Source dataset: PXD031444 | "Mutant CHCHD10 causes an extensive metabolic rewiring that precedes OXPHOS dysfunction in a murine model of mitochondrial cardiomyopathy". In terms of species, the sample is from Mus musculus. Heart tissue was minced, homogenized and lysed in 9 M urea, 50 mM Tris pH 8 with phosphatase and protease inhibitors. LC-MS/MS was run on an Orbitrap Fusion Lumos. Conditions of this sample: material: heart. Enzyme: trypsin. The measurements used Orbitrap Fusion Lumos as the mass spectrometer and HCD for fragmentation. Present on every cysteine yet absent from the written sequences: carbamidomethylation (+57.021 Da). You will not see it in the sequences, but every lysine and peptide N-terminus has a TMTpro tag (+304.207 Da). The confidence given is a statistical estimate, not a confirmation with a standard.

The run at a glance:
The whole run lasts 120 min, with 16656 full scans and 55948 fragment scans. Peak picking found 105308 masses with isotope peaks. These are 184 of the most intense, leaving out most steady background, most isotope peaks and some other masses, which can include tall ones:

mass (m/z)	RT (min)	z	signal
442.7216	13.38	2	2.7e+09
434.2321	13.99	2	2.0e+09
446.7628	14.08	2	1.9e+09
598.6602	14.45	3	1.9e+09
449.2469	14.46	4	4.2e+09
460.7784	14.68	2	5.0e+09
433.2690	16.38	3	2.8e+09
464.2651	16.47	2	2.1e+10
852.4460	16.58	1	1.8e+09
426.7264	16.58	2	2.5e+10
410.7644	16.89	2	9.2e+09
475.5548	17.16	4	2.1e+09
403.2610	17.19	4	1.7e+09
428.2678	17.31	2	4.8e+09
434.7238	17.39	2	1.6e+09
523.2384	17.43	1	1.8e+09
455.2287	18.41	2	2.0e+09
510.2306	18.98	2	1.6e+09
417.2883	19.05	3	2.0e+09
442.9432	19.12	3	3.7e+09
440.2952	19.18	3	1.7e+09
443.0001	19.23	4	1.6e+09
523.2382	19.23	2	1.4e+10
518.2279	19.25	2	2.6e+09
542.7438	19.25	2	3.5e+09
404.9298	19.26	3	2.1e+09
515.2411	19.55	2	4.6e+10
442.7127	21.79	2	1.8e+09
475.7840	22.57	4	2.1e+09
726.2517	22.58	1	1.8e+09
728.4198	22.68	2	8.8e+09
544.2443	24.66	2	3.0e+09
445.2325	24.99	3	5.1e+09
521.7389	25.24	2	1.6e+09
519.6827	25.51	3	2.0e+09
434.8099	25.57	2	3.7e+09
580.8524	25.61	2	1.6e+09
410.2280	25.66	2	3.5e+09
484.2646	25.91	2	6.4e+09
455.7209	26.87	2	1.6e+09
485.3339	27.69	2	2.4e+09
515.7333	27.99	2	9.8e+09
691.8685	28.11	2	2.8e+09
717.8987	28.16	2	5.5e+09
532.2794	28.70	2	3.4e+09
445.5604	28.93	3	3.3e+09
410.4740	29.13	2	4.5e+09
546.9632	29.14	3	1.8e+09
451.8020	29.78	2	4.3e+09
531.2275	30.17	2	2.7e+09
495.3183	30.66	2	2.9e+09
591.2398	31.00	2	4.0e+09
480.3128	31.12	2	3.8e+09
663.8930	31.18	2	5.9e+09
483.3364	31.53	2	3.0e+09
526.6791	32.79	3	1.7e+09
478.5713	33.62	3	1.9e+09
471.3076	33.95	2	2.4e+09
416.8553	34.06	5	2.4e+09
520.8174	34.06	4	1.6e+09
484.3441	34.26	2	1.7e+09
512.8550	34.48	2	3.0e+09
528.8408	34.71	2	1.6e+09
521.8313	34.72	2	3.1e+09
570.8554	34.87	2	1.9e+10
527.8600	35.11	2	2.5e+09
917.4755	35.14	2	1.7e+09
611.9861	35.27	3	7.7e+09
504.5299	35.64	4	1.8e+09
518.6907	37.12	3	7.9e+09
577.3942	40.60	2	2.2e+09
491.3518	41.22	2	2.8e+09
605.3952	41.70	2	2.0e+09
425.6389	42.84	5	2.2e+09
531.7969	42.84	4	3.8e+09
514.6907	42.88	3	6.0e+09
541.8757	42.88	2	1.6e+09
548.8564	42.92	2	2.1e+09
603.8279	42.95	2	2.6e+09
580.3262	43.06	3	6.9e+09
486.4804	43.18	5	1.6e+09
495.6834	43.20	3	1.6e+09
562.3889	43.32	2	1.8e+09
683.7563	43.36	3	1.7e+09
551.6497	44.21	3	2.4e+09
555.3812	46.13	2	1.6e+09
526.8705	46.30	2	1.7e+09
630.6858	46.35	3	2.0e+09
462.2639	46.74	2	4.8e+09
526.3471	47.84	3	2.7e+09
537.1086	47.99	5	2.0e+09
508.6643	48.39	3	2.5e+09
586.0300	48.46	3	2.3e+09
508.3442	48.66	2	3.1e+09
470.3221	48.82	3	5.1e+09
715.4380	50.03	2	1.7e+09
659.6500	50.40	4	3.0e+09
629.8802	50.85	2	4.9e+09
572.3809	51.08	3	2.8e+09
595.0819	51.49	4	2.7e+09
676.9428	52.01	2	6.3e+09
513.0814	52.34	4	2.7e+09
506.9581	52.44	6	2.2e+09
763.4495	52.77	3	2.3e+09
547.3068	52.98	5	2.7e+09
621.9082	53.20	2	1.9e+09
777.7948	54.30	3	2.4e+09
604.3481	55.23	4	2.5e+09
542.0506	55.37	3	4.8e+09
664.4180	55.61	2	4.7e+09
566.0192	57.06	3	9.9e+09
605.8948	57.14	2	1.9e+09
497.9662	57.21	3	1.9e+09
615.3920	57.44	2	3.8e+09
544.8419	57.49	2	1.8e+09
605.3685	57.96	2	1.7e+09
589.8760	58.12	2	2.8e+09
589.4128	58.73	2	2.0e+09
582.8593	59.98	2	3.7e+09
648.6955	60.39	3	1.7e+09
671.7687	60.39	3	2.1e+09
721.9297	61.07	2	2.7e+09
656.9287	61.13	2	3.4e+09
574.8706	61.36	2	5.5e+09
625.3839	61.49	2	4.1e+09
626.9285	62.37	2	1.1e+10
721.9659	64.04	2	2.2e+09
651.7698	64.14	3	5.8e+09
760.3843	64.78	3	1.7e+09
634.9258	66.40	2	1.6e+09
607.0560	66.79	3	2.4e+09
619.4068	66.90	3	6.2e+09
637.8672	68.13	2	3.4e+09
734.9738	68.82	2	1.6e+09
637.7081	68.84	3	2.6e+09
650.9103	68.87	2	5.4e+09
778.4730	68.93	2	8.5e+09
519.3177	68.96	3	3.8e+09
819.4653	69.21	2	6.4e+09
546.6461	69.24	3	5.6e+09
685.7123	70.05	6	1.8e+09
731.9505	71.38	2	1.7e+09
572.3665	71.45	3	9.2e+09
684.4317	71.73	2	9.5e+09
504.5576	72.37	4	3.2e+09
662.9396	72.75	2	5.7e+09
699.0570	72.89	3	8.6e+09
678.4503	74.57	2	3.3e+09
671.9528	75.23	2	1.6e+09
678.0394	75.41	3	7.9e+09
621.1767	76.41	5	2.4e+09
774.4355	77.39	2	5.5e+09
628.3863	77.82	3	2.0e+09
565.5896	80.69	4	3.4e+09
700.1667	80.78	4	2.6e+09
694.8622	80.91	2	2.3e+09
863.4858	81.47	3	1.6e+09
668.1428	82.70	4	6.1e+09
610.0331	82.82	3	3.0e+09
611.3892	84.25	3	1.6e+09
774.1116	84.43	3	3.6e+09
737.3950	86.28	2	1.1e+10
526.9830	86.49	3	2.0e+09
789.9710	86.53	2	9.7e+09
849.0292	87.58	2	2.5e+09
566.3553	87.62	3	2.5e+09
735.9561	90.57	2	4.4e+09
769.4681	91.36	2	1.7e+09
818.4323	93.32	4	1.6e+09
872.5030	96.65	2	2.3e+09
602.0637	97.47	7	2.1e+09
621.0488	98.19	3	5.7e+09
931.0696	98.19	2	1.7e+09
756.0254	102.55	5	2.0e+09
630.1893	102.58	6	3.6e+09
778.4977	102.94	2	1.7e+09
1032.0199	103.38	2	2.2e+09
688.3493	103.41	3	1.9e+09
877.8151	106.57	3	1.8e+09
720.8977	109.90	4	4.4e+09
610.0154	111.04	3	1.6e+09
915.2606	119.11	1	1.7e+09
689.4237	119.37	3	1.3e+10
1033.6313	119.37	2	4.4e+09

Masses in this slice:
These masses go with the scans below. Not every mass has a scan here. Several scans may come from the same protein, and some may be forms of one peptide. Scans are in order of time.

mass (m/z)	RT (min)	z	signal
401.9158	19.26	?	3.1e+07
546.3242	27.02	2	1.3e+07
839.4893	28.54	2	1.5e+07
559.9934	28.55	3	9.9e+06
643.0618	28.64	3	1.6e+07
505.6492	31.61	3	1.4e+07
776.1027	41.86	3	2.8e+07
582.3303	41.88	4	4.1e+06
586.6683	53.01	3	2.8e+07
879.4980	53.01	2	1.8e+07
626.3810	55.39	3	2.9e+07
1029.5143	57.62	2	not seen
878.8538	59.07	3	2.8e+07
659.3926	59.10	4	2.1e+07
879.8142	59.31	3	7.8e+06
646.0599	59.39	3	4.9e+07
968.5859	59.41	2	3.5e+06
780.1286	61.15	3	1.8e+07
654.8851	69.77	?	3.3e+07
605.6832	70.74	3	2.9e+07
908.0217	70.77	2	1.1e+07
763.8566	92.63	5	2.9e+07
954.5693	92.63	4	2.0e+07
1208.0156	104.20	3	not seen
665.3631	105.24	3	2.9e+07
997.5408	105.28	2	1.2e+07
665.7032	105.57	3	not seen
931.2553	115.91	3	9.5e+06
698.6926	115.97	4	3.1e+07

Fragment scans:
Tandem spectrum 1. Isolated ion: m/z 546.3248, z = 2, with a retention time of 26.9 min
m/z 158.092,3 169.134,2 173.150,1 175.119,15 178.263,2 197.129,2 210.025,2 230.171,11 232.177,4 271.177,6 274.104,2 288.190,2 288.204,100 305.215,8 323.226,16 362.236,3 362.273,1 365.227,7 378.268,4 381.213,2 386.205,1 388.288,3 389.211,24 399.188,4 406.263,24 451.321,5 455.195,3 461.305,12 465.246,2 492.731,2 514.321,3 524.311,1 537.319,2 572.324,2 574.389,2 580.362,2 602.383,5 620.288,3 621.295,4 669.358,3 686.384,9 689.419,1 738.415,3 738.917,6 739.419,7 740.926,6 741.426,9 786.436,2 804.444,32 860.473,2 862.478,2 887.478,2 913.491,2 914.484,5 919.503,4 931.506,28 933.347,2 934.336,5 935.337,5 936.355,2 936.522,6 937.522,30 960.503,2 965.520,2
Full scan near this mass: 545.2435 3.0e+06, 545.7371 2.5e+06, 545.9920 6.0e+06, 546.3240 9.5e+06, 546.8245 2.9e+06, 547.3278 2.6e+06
Proposed peptides:
* TPVSDLR [0.95]
Protein: Titin (Ttn, A2ASS6)
Marked peaks:
288.20,y2
804.44,b5
406.26,b1
175.12,y1
686.38,y6
305.22,tag ion
271.18,y2-NH3
602.38,b3
378.27,a1
399.19,int(PVSD)
158.09,y1-NH3
669.36,y6-NH3
537.32,precursor-H2O++
786.44,b5-H2O
574.39,a3
197.13,int(PV)
169.13,int(PV-CO)
689.42,b4
386.21,y3-NH3

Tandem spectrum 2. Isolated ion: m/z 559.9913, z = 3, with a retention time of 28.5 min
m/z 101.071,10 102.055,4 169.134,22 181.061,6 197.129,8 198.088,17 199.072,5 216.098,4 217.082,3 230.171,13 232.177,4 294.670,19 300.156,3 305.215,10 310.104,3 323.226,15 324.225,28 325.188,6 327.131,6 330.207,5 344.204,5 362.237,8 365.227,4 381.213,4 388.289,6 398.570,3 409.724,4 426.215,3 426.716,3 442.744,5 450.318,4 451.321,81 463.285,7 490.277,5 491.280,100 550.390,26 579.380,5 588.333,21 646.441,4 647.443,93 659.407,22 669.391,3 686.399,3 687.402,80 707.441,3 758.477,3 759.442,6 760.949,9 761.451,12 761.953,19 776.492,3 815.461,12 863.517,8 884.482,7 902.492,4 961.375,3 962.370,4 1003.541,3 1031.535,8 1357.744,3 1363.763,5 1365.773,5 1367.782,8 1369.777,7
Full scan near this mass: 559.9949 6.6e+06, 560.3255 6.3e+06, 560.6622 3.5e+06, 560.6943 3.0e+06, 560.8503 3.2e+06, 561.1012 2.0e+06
Proposed peptides:
* GEPVQSEPVK [0.90]
Protein: Titin (Ttn, A2ASS6)
Marked peaks:
491.28,b2
647.44,y3
451.32,y1
687.40,b4
324.23,y3++
550.39,y2
659.41,a4
169.13,int(PV-CO)
588.33,b3
198.09,int(QS-H2O)
815.46,b5
101.07,Imm-Q
305.22,tag ion
362.24,b1
863.52,y5
197.13,int(PV)
1031.54,b7
884.48,b6-H2O
463.29,a2
325.19,int(PVQ)
199.07,int(SE-H2O)
902.49,b6
102.06,Imm-E
216.10,int(QS)
758.48,y4-H2O
669.39,b4-H2O
217.08,int(SE)
776.49,y4
1003.54,a7

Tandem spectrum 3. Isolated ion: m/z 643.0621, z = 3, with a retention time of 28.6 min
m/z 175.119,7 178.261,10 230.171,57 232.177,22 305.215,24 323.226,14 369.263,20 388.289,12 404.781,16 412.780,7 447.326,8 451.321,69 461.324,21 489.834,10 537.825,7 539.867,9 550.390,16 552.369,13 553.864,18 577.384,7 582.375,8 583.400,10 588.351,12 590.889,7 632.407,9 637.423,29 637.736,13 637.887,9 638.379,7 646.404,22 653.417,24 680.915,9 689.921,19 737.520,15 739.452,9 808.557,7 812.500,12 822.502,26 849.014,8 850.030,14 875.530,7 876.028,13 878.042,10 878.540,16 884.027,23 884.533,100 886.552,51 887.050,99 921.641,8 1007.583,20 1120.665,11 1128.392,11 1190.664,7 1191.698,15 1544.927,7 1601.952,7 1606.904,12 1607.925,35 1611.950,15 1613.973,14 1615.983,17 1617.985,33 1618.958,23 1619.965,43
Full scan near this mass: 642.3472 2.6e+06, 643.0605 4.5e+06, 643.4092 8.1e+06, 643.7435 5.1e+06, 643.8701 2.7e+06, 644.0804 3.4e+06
Proposed peptides:
* KSYSTVTTK [0.90]
Protein: Titin (Ttn, A2ASS6)
Marked peaks:
451.32,y1
305.22,tag ion
653.42,y3
369.26,b1++
737.52,b1
552.37,y2
588.35,b5++
637.89,b6++
1190.66,y8
412.78,b2++
537.83,b4++

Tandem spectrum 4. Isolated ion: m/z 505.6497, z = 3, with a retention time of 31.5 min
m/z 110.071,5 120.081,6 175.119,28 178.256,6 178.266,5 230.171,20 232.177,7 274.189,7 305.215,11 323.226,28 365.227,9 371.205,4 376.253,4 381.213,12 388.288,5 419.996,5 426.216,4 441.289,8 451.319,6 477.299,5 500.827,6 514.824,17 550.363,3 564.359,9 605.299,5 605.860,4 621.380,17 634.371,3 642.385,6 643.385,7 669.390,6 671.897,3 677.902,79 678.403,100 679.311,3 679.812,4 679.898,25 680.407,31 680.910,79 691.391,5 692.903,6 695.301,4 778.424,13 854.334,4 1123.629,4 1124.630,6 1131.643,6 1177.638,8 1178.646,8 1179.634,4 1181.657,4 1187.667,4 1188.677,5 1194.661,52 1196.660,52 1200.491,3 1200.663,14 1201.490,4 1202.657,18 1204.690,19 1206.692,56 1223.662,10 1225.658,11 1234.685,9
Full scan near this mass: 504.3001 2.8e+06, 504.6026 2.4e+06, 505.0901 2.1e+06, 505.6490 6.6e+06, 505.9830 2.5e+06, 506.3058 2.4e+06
Proposed peptides:
* KSGFVNVR [0.90]
Protein: Titin (Ttn, A2ASS6)
Marked peaks:
175.12,y1
621.38,b6++
514.82,b4++
778.42,y7
305.22,tag ion
564.36,b5++
441.29,b3++
274.19,y2
120.08,Imm-F
691.39,y6
371.21,y3-NH3
634.37,y5

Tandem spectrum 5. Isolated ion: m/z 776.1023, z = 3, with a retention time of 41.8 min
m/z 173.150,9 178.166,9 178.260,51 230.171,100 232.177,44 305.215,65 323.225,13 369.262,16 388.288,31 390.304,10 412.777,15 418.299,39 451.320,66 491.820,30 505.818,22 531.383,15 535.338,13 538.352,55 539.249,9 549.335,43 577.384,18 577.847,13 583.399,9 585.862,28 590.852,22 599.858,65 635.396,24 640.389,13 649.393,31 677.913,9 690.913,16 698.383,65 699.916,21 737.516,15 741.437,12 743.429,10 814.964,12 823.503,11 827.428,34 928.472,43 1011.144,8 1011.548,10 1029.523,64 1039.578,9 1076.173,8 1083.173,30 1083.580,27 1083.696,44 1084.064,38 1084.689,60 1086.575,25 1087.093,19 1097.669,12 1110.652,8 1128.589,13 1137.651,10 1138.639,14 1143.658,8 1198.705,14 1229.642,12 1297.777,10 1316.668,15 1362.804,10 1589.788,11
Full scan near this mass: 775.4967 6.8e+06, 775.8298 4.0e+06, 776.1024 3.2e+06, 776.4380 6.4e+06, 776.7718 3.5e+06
Proposed peptides:
* KSWSTVTTECSK [0.99]
Protein: Titin (Ttn, A2ASS6)
Marked peaks:
451.32,y1
305.22,tag ion
599.86,b5++
698.38,y3
1029.52,y6
538.35,y2
928.47,y5
549.34,b4++
827.43,y4
649.39,b6++
590.85,b5-H2O++
505.82,b3++
699.92,b7++
369.26,b1++
690.91,b7-H2O++
737.52,b1
412.78,b2++
1316.67,y9
1198.71,b5
640.39,b6-H2O++
1128.59,y7
814.96,b9++
1229.64,y8
1097.67,b4
741.44,b8-H2O++
1589.79,y11
1297.78,b6

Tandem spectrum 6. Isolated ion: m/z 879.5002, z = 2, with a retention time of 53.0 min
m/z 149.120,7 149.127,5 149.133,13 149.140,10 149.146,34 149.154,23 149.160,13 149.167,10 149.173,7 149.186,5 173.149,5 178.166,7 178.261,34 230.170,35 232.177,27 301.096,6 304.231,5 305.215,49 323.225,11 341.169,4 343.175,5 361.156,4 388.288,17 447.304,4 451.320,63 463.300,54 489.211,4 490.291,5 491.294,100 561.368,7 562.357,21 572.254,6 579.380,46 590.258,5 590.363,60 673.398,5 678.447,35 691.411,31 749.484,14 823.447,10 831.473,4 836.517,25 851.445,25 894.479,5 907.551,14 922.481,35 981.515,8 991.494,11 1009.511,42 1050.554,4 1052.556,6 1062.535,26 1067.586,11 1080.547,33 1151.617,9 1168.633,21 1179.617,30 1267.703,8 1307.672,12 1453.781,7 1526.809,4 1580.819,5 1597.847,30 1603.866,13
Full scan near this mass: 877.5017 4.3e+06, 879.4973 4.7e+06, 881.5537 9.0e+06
Proposed peptides:
* WVTCASAVQK [0.99]
Protein: Titin (Ttn, A2ASS6)
Marked peaks:
491.29,b1
451.32,y1
590.36,b2
463.30,a1
305.22,tag ion
579.38,y2
1009.51,b6
678.45,y3
922.48,b5
1080.55,b7
691.41,b3
1179.62,b8
1062.54,b7-H2O
851.45,b4
836.52,y5
1168.63,y8
749.48,y4
907.55,y6
1307.67,b9
1067.59,y7
991.49,b6-H2O
823.45,a4
1151.62,y8-NH3
1267.70,y9
981.52,a6
561.37,y2-H2O
1052.56,a7
673.40,b3-H2O
894.48,a5
1050.55,y7-NH3
361.16,int(VTC)

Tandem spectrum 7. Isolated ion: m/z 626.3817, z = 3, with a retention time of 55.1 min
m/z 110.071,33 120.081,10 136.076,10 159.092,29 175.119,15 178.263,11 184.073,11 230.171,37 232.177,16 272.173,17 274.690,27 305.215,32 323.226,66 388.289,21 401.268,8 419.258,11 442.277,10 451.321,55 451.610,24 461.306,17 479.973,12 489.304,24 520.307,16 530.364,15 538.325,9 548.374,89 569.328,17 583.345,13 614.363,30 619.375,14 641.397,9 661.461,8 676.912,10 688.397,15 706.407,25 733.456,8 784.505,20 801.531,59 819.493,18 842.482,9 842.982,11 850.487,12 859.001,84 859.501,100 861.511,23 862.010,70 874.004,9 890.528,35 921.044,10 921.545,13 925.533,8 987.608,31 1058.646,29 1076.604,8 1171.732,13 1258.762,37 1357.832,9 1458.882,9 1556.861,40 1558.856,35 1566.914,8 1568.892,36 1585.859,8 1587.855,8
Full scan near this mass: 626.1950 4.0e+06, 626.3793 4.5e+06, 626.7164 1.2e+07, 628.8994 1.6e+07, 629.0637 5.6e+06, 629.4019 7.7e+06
Proposed peptides:
* NTVSLAWPKPR [0.99]
Protein: Titin (Ttn, A2ASS6)
Marked peaks:
801.53,y4
1258.76,y8
890.53,b6
305.22,tag ion
987.61,y5
159.09,Imm-W
1058.65,y6
706.41,b4
784.51,y4-NH3
819.49,b5
272.17,y2
520.31,b2
175.12,y1
688.40,b4-H2O
619.38,b3
1171.73,y7
419.26,b1
1458.88,y10
1357.83,y9
401.27,y4++
1076.60,b7

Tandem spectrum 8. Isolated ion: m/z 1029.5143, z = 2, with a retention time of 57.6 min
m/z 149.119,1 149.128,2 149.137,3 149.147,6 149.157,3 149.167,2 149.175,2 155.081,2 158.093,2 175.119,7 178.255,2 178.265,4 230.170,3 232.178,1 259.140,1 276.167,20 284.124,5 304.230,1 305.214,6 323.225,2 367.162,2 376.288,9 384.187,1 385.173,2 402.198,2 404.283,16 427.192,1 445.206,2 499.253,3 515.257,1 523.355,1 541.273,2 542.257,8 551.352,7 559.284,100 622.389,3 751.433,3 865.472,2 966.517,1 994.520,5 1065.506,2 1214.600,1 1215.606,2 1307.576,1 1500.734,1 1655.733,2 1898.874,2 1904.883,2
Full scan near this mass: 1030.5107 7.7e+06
Proposed peptides:
* VFAENEYGIGDPGETR [0.99]
Protein: Titin (Ttn, A2ASS6)
Marked peaks:
559.28,y5
276.17,y2
404.28,b1
376.29,a1
542.26,y5-NH3
175.12,y1
551.35,b2
305.21,tag ion
284.12,int(PGE)
994.52,b6
622.39,b3
751.43,b4
865.47,b5
541.27,y5-H2O
385.17,int(PGET)
158.09,y1-NH3
155.08,int(PG)
445.21,y4-NH3
259.14,y2-NH3
523.36,a2
1307.58,y12
1214.60,b8
966.52,a6

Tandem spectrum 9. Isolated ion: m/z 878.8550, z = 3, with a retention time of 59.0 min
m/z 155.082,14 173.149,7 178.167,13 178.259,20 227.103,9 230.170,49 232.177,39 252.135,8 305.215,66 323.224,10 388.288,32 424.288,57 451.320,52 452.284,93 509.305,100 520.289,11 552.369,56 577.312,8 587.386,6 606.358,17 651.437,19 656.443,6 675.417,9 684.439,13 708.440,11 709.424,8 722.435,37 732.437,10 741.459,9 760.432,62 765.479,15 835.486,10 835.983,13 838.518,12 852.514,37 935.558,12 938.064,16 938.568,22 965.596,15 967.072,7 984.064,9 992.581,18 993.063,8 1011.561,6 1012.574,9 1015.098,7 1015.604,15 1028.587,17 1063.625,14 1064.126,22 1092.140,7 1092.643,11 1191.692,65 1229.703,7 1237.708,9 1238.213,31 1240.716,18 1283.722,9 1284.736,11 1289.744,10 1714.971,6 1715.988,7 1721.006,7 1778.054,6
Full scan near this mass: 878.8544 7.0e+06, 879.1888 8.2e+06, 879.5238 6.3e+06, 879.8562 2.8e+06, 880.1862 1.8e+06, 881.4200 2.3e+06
Proposed peptides:
* FGPPGPPGKPEISNVTK [0.99]
Protein: Titin (Ttn, A2ASS6)
Marked peaks:
509.31,b2
452.28,b1
305.22,tag ion
1191.69,y8
760.43,b5
424.29,a1
552.37,y2
451.32,y1
852.51,y5
722.44,b9++
1064.13,y15++ iso1
938.57,y12++ iso1
651.44,y3
606.36,b3
938.06,y12++
1015.60,y14++ iso1
965.60,y6
765.48,y4
1063.63,y15++
155.08,int(GP)
684.44,int(PPGK)
835.98,b11++ iso1
1092.64,y16++ iso1
835.49,b11++
732.44,a5
227.10,int(PE)
252.14,int(GPP)
709.42,y15+++
1015.10,y14++
1092.14,y16++
587.39,int(PGK)
1778.05,y11
1011.56,b8

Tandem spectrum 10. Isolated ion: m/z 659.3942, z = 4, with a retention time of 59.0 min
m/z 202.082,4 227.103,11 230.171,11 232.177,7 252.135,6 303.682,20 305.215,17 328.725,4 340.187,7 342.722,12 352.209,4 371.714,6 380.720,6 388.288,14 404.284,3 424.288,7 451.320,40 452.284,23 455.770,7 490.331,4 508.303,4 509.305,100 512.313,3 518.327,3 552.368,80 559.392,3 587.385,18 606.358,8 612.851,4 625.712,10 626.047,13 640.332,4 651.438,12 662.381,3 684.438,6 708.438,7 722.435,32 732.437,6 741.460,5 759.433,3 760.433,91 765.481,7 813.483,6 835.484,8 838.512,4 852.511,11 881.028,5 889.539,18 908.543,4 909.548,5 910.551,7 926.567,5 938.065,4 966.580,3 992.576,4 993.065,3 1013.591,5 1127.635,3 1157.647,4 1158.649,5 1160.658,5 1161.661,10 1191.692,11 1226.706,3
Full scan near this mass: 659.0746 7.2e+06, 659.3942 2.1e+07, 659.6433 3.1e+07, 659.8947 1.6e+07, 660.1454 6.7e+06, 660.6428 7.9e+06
The same neutral mass as scan 9, in a different charge state and at about the same time. Shared peaks include scan 9's b11++, y1, y2, y3, y4, y5, y8 and y12++.
Proposed peptides:
* FGPPGPPGKPEISNVTK [0.99]
Protein: Titin (Ttn, A2ASS6)
Marked peaks:
509.31,b2
760.43,b5
552.37,y2
451.32,y1
722.44,b9++
452.28,b1
587.39,int(PGK)
889.54,y11++
305.22,tag ion
626.05,y12+++ iso1
651.44,y3
852.51,y5
227.10,int(PE)
1191.69,y8
625.71,y12+++
835.48,b11++
606.36,b3
424.29,a1
340.19,int(PEI)
765.48,y4
684.44,int(PPGK)
732.44,a5
252.14,int(GPP)
813.48,int(PGKPE)
881.03,y11-NH3++
926.57,int(PGKPEI)
938.07,y12++
202.08,int(SN)
490.33,int(GK)
838.51,int(PGPPGK)
640.33,int(PEISNV)
966.58,y13++

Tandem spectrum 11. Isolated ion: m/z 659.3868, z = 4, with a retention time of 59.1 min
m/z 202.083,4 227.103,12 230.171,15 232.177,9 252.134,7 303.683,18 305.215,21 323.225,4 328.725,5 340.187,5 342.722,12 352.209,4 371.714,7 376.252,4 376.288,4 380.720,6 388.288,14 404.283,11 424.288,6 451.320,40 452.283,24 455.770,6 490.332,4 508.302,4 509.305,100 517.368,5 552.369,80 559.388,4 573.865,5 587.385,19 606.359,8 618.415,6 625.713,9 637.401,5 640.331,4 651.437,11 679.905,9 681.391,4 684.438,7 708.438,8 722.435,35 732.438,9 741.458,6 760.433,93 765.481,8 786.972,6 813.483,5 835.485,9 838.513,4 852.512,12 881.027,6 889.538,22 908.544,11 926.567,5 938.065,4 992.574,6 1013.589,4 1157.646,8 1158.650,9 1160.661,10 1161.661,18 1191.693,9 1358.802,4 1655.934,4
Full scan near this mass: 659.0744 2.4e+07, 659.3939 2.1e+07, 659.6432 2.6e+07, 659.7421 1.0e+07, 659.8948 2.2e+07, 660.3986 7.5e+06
Same neutral mass as scan 9, at another charge and at about the same time. The peaks in common include scan 9's b11++, y1, y2, y3, y4, y5, y8 and y12++.
Proposed peptides:
* FGPPGPPGKPEISNVTK [0.90]
Protein: Titin (Ttn, A2ASS6)
Marked peaks:
509.31,b2
760.43,b5
552.37,y2
451.32,y1
722.44,b9++
452.28,b1
889.54,y11++
305.22,tag ion
587.39,int(PGK)
852.51,y5
227.10,int(PE)
651.44,y3
625.71,y12+++
732.44,a5
1191.69,y8
835.49,b11++
606.36,b3
765.48,y4
684.44,int(PPGK)
252.13,int(GPP)
424.29,a1
881.03,y11-NH3++
813.48,int(PGKPE)
340.19,int(PEI)
926.57,int(PGKPEI)
640.33,int(PEISNV)
202.08,int(SN)
938.07,y12++
838.51,int(PGPPGK)
490.33,int(GK)

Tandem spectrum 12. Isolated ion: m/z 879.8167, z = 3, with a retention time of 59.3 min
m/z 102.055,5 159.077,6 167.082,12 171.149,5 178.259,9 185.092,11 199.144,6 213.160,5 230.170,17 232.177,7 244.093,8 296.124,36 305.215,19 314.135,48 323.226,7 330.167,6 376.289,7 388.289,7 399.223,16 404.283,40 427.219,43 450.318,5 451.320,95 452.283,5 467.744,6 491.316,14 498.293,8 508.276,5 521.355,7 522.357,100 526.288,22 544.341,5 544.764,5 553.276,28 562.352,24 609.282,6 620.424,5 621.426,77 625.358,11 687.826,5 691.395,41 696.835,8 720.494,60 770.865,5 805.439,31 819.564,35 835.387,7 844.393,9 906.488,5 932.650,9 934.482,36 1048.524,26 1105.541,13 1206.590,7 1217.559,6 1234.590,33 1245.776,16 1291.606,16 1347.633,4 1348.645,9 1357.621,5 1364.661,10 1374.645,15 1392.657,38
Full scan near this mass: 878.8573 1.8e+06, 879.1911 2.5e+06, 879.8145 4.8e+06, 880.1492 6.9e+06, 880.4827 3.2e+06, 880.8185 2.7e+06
Proposed peptides:
* VSAENENGEGTPSEIVVVAK [0.99]
Protein: Titin (Ttn, A2ASS6)
Marked peaks:
522.36,y2
451.32,y1
621.43,y3
720.49,y4
314.14,int(PSE)
427.22,int(PSEI)
691.40,b4
404.28,b1
1392.66,b11
296.12,int(PSE-H2O)
934.48,b6
819.56,y5
1234.59,b9
805.44,b5
1048.52,b7
562.35,b3
526.29,int(PSEIV)
305.22,tag ion
1245.78,y9
1291.61,b10
1374.65,b11-H2O
491.32,b2
1105.54,b8
167.08,int(PS-H2O)
185.09,int(PS)
625.36,int(PSEIVV)
1364.66,a11
932.65,y6
244.09,int(EN)
376.29,a1
1206.59,a9
1217.56,b9-NH3
330.17,int(SEI)
159.08,int(SA)
199.14,int(VV)
906.49,a6
102.06,Imm-E
544.34,b3-H2O
213.16,int(IV)
171.15,int(VV-CO)

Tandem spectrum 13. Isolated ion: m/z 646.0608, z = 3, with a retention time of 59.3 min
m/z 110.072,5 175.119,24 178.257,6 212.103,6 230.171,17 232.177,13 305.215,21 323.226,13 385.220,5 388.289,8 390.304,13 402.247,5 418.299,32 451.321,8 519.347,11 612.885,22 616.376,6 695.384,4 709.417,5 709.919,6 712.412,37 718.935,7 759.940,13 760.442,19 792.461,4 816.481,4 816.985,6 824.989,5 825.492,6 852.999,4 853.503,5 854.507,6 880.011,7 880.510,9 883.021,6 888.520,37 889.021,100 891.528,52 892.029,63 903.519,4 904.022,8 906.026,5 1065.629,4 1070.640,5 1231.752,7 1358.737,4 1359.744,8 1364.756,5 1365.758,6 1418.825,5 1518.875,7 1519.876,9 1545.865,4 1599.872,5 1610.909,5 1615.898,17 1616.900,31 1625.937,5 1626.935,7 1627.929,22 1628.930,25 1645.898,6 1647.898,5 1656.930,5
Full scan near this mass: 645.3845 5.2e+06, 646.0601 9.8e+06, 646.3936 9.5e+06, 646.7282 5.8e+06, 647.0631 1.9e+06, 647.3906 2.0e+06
Proposed peptides:
* ITWSKPNVNLR [0.99]
Protein: Titin (Ttn, A2ASS6)
Marked peaks:
712.41,y6
418.30,b1
175.12,y1
612.89,b5++
305.22,tag ion
760.44,y10++ iso1
390.30,a1
759.94,y10++
519.35,b2
1519.88,y10 iso1
1231.75,y8
1518.88,y10
709.92,b7-NH3++
816.99,b9-NH3++ iso1
825.49,b9++ iso1
616.38,y8++
385.22,y3-NH3
824.99,b9++
709.42,y9++
402.25,y3
1418.83,b7-NH3
792.46,b4
695.38,y6-NH3
816.48,b9-NH3++

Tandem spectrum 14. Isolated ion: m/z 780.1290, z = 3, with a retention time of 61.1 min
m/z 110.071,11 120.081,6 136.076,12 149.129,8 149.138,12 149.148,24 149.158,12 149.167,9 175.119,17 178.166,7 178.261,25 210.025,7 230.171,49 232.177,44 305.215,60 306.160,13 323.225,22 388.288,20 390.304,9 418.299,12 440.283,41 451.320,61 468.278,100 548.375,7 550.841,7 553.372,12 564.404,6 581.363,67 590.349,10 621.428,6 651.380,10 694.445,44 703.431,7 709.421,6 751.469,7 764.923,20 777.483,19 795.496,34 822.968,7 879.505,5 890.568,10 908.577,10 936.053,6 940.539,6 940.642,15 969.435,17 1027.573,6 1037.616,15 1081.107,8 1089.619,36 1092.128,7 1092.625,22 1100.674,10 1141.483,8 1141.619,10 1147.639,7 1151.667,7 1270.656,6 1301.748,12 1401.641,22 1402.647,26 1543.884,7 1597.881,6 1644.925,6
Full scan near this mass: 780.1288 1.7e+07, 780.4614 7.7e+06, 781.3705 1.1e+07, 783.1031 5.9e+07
Proposed peptides:
* YILTLENSCGKK [0.99]
Protein: Titin (Ttn, A2ASS6)
Marked peaks:
468.28,b1
581.36,b2
451.32,y1
305.22,tag ion
694.45,b3
440.28,a1
795.50,b4
777.48,b4-H2O
940.64,y3
1037.62,b6
1301.75,y6
136.08,Imm-Y
553.37,a2
908.58,b5
1100.67,y4
890.57,b5-H2O
651.38,y6++
822.97,y9++
1151.67,b7
550.84,y4++
1543.88,y8
1644.93,y9
936.05,y11++
879.51,y10++

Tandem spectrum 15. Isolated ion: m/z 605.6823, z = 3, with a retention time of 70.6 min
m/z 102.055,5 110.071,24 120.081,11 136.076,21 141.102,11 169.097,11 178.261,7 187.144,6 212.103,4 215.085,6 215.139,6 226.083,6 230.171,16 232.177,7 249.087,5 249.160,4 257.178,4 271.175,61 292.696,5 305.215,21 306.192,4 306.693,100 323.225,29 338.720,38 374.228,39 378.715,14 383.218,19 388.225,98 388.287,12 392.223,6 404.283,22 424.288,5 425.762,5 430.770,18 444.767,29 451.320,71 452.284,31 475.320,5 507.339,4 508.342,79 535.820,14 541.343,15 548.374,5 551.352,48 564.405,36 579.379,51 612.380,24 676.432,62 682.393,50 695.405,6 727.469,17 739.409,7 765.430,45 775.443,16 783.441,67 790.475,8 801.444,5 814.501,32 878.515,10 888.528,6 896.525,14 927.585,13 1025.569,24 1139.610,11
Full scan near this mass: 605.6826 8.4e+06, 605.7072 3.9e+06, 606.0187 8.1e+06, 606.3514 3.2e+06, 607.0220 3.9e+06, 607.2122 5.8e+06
Proposed peptides:
* FVMTIENPAGK [0.99]
Protein: Titin (Ttn, A2ASS6)
Marked peaks:
508.34,y2
451.32,y1
783.44,b4
676.43,y4
579.38,y3
682.39,b3
551.35,b2
765.43,b4-H2O
338.72,y4++
452.28,b1
1025.57,b6
305.22,tag ion
896.53,b5
141.10,int(PA-CO)
169.10,int(PA)
1139.61,b7
120.08,Imm-F
878.52,b5-H2O
790.48,y5
187.14,int(TI-CO)
215.14,int(TI)
102.06,Imm-E
424.29,a1
212.10,int(NP)
Probably co-isolated: VHAYIISYLK, 3+, precursor 605.71. Ions: b2 541.34, y2 564.41, b3 612.38, y3 727.47, b4 775.44, y4 814.50, b5 888.53, y5 927.59

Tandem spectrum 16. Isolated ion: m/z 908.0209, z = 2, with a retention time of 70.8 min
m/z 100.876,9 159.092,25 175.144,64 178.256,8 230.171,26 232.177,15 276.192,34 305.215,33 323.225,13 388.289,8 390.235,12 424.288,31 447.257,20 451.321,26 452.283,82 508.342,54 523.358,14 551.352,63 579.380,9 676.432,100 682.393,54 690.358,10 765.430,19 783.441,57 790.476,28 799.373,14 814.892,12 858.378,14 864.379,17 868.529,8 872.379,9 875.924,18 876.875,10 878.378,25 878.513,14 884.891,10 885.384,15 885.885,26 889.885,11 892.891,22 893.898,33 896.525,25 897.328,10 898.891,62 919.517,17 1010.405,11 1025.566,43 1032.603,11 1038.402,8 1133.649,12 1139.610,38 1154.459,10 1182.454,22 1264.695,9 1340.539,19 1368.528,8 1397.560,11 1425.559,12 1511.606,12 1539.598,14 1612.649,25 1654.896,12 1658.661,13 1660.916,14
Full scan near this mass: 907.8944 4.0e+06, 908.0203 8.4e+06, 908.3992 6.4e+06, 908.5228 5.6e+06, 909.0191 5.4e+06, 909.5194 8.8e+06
Same neutral mass as scan 15, at another charge and at about the same time. Shared peaks include scan 15's b5, b6, b7, y1, y2, y3, y4 and y5.
Proposed peptides:
* FVMTIENPAGK [0.99]
Protein: Titin (Ttn, A2ASS6)
Marked peaks:
676.43,y4
452.28,b1
551.35,b2
783.44,b4
508.34,y2
682.39,b3
1025.57,b6
1139.61,b7
305.22,tag ion
424.29,a1
790.48,y5
451.32,y1
896.53,b5
765.43,b4-H2O
919.52,y6
878.51,b5-H2O
523.36,a2
1133.65,y8
1032.60,y7
579.38,y3
1264.70,y9
868.53,a5

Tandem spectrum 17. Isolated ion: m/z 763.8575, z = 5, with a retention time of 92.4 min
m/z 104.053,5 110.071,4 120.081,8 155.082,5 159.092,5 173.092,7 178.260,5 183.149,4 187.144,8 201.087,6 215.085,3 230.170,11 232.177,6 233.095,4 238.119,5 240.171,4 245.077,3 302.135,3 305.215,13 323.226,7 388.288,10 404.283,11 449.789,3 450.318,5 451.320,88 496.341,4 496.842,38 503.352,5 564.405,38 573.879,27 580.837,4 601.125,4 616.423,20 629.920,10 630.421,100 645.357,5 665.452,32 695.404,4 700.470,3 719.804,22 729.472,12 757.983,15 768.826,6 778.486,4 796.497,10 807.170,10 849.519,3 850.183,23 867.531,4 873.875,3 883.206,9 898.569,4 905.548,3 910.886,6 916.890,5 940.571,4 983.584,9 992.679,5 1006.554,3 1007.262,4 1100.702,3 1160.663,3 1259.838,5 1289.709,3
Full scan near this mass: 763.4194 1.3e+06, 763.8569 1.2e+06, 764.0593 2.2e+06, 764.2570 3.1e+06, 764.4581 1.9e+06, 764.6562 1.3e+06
Proposed peptides:
* VVGKPGIPTGPIKFDEVTAEAMTLK [0.99]
Protein: Titin (Ttn, A2ASS6)
Marked peaks:
630.42,b7++
451.32,y1
496.84,b4++
564.41,y2
665.45,y3
573.88,b6++
850.18,b16+++
719.80,b13+++
757.98,b10++
305.22,tag ion
729.47,b9++
404.28,b1
807.17,b15+++
796.50,y4
983.58,b20+++
883.21,b17+++
120.08,Imm-F
173.09,int(TA)
768.83,b14+++
201.09,int(AE)
503.35,b2
992.68,b4
1259.84,b7
916.89,b18+++
104.05,Imm-M
155.08,int(PG)
898.57,int(PTGPIK)
695.40,int(KFD)
1007.26,b21+++
778.49,y4-H2O
233.10,int(MT)
940.57,b19+++
867.53,y5
849.52,y5-H2O
700.47,int(KPGI)
302.14,int(TAE)
215.09,int(MT-H2O)
245.08,int(DE)
905.55,int(PIKFD)

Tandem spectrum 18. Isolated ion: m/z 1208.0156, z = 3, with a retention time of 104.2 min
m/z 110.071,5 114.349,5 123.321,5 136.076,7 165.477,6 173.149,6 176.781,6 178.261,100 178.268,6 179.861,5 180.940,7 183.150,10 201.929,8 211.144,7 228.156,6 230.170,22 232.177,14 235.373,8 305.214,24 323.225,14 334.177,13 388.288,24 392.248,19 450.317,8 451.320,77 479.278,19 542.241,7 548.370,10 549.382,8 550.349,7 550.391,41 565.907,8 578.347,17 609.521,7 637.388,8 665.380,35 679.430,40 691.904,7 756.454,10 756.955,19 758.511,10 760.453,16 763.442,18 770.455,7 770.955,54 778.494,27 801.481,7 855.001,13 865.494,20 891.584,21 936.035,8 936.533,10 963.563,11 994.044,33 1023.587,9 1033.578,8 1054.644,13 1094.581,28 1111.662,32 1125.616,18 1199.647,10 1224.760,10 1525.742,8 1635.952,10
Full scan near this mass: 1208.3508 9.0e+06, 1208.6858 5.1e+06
Proposed peptides:
* SSVSLSWGKPAYDGGSPIIGYLVEVK [0.99]
Protein: Titin (Ttn, A2ASS6)
Marked peaks:
451.32,y1
770.96,b9++
550.39,y2
679.43,y3
665.38,b4
994.04,b13++
1111.66,y7
1094.58,b16++
778.49,y4
305.21,tag ion
891.58,y5
865.49,b6
479.28,b2
392.25,b1
763.44,int(SWGK)
578.35,b3
760.45,b5-H2O
334.18,int(IGY)
1054.64,y6
855.00,b11++
183.15,int(PI-CO)
1199.65,b18++
1635.95,y13
936.53,b12++
1224.76,y8
1033.58,b7-H2O
637.39,a4
211.14,int(PI)
550.35,a3
136.08,Imm-Y

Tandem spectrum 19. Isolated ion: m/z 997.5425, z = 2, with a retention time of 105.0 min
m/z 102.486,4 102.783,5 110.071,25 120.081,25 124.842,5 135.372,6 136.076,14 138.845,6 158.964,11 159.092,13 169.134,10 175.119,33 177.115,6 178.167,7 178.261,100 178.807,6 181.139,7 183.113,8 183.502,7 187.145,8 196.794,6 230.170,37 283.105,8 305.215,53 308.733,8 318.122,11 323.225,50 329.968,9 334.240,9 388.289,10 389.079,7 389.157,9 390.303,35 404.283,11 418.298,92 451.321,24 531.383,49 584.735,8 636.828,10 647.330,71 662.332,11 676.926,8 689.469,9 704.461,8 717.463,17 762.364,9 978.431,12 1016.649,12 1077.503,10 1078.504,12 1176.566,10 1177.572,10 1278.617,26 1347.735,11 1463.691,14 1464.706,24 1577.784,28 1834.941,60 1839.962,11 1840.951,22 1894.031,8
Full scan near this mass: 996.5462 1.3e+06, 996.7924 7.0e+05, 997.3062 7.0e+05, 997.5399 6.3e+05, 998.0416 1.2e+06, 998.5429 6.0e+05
Proposed peptides:
* LLWTVVSEDIQACR [0.99]
Protein: Titin (Ttn, A2ASS6)
Marked peaks:
418.30,b1
647.33,y5
305.22,tag ion
531.38,b2
390.30,a1
175.12,y1
1464.71,y12 iso1
717.46,b3
1463.69,y12
159.09,Imm-W
1078.50,y9 iso1
978.43,y8
1016.65,b6
1347.74,b9
318.12,y2-NH3
1177.57,y10 iso1
1077.50,y9
1176.57,y10
689.47,a3
389.16,y3-NH3
762.36,y6

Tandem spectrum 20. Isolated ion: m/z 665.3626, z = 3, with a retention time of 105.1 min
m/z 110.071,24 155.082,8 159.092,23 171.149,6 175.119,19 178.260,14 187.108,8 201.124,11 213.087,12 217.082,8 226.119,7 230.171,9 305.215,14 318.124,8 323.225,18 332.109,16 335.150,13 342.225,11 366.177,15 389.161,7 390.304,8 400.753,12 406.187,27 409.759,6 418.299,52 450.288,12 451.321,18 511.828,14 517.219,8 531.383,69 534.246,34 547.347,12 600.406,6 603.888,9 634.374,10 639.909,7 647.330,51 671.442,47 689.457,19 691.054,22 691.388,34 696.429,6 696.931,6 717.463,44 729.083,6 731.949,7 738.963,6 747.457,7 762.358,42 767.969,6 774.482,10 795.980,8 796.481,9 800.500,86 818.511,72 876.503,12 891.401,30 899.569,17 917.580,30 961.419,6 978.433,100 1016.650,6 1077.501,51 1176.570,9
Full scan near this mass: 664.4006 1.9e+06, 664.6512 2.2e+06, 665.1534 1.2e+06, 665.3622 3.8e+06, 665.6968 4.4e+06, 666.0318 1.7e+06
The same neutral mass as scan 19, in a different charge state and at about the same time. Shared peaks include that scan's b3, b6, y1, y5, y6, y8, y9 and y10.
Proposed peptides:
* LLWTVVSEDIQACR [0.99]
Protein: Titin (Ttn, A2ASS6)
Marked peaks:
978.43,y8
800.50,b4-H2O
818.51,b4
531.38,b2
418.30,b1
647.33,y5
1077.50,y9
717.46,b3
762.36,y6
534.25,y4
891.40,y7
917.58,b5
406.19,y3
159.09,Imm-W
175.12,y1
899.57,b5-H2O
332.11,int(SED)
305.22,tag ion
335.15,y2
201.12,int(TV)
1176.57,y10
390.30,a1
318.12,y2-NH3
217.08,int(SE)
517.22,y4-NH3
187.11,int(VS)
389.16,y3-NH3
1016.65,b6

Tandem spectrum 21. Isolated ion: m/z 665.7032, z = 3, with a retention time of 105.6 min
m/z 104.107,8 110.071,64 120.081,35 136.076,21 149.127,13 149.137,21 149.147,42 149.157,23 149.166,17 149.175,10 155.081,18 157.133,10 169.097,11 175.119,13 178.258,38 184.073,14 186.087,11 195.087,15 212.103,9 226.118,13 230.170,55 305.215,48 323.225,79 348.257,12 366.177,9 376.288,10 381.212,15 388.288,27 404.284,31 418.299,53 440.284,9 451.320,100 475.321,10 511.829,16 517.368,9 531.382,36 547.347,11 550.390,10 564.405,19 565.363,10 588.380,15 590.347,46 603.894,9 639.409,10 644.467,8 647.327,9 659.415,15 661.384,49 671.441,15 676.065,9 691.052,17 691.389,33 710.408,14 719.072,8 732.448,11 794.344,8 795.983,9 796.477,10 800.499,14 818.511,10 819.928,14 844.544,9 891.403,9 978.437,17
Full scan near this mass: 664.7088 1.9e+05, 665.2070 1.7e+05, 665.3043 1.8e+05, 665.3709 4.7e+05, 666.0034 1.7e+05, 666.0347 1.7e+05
Proposed peptides:
* LLWTVVSEDIQACR as its M+1 isotope [0.65]
Protein: Titin (Ttn, A2ASS6), if the peptide is right
Marked peaks:
418.30,b1
305.22,tag ion
531.38,b2
978.44,y8
195.09,y3-NH3++
800.50,b4-H2O
175.12,y1
818.51,b4
647.33,y5
891.40,y7

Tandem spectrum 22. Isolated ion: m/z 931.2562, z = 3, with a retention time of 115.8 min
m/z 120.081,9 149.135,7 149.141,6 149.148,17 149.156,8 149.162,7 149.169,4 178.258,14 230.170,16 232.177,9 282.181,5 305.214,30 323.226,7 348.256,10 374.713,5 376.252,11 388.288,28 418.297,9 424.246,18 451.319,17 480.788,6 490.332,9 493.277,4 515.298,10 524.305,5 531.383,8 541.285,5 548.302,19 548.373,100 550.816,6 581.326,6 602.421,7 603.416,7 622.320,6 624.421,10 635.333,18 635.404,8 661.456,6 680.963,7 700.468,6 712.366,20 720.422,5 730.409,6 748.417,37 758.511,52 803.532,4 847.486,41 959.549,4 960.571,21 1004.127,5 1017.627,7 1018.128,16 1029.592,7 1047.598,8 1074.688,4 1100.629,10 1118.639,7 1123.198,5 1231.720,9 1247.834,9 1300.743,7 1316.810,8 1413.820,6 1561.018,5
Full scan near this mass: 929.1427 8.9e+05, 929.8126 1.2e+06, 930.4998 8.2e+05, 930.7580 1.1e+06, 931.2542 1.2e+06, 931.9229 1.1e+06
Proposed peptides:
* AGDSIVLSAISILGKPLPK [0.99]
Protein: Titin (Ttn, A2ASS6)
Marked peaks:
548.37,y2
758.51,y4
847.49,b6
748.42,b5
305.21,tag ion
960.57,b7
548.30,b3
635.33,b4
451.32,y1
1018.13,b15++ iso1
376.25,b1
348.26,a1
624.42,y6++
1100.63,b9-H2O
1247.83,y6
1231.72,b10
490.33,int(GK)
1047.60,b8
1029.59,b8-H2O
680.96,y7++
1017.63,b15++
1118.64,b9
1300.74,b11-H2O
603.42,int(LGK)
1413.82,b12-H2O
661.46,y3
700.47,int(LGKP)
730.41,b5-H2O
720.42,a5

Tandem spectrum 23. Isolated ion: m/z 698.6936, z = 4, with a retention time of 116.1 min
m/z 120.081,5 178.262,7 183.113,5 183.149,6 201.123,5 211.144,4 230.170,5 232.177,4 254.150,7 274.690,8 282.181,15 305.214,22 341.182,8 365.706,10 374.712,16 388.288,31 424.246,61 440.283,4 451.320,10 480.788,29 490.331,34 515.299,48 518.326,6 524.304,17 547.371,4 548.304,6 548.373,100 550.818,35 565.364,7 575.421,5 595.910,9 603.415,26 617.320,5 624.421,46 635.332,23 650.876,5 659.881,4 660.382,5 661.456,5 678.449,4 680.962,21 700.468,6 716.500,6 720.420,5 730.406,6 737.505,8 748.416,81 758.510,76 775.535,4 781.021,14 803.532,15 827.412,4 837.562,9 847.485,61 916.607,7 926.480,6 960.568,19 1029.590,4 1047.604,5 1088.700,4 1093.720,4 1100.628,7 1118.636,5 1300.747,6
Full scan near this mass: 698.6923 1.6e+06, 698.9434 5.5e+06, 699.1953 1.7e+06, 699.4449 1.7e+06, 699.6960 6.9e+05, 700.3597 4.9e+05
Same neutral mass as scan 22, in a different charge state and at about the same time. Shared peaks include scan 22's b8, b9, y1, y2, y3, y4, y6++ and y7++.
Proposed peptides:
* AGDSIVLSAISILGKPLPK [0.99]
Protein: Titin (Ttn, A2ASS6)
Marked peaks:
548.37,y2
748.42,b5
758.51,y4
847.49,b6
624.42,y6++
490.33,int(GK)
603.42,int(LGK)
635.33,b4
305.21,tag ion
680.96,y7++
960.57,b7
781.02,y9++
451.32,y1
595.91,y5++
837.56,y10++
737.51,y8++
274.69,y2++
1100.63,b9-H2O
716.50,int(ILGK)
730.41,b5-H2O
548.30,b3
1300.75,b11-H2O
700.47,int(LGKP)
183.15,int(PL-CO)
1047.60,b8
617.32,b4-H2O
1118.64,b9
661.46,y3
201.12,int(SI)
720.42,a5
183.11,int(SI-H2O)
1029.59,b8-H2O
211.14,int(PL)

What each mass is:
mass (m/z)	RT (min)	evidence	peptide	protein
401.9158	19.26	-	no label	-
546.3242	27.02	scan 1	TPVSDLR	Ttn
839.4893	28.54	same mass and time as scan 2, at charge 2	GEPVQSEPVK	Ttn
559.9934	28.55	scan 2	GEPVQSEPVK	Ttn
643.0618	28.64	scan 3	KSYSTVTTK	Ttn
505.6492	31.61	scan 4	KSGFVNVR	Ttn
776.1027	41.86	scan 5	KSWSTVTTECSK	Ttn
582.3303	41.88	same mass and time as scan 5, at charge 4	KSWSTVTTECSK	Ttn
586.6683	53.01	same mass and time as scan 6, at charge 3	WVTCASAVQK	Ttn
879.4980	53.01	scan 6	WVTCASAVQK	Ttn
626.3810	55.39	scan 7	NTVSLAWPKPR	Ttn
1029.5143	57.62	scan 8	VFAENEYGIGDPGETR	Ttn
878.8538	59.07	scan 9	FGPPGPPGKPEISNVTK	Ttn
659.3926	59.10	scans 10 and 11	FGPPGPPGKPEISNVTK	Ttn
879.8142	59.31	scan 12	VSAENENGEGTPSEIVVVAK	Ttn
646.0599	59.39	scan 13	ITWSKPNVNLR	Ttn
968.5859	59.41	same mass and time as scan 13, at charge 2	ITWSKPNVNLR	Ttn
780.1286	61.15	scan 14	YILTLENSCGKK	Ttn
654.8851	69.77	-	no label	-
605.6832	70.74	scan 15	FVMTIENPAGK	Ttn
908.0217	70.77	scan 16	FVMTIENPAGK	Ttn
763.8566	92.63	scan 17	VVGKPGIPTGPIKFDEVTAEAMTLK	Ttn
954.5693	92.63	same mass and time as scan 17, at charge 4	VVGKPGIPTGPIKFDEVTAEAMTLK	Ttn
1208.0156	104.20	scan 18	SSVSLSWGKPAYDGGSPIIGYLVEVK	Ttn
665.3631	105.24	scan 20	LLWTVVSEDIQACR	Ttn
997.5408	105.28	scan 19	LLWTVVSEDIQACR	Ttn
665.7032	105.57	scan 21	LLWTVVSEDIQACR as its M+1 isotope (uncertain)	Ttn, if the peptide is right
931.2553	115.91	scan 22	AGDSIVLSAISILGKPLPK	Ttn
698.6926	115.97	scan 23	AGDSIVLSAISILGKPLPK	Ttn

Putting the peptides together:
- Scans 1, 2, 3, 4, 5, 6, 7, 8, 9, 10, 11, 12, 13, 14, 15, 16, 17, 18, 19, 20, 22 and 23: 17 peptides of Titin (Ttn, A2ASS6). These scans cover residues 21392-21417, 21514-21524, 21553-21564, 21620-21631, 21649-21664, 21744-21763, 21861-21885, 21912-21921, 22181-22199, 22306-22319, 22344-22353, 22358-22374, 22413-22419, 22634-22652, 22701-22709 and 22768-22778 of its 35213 residues. Scan 21 may belong here too.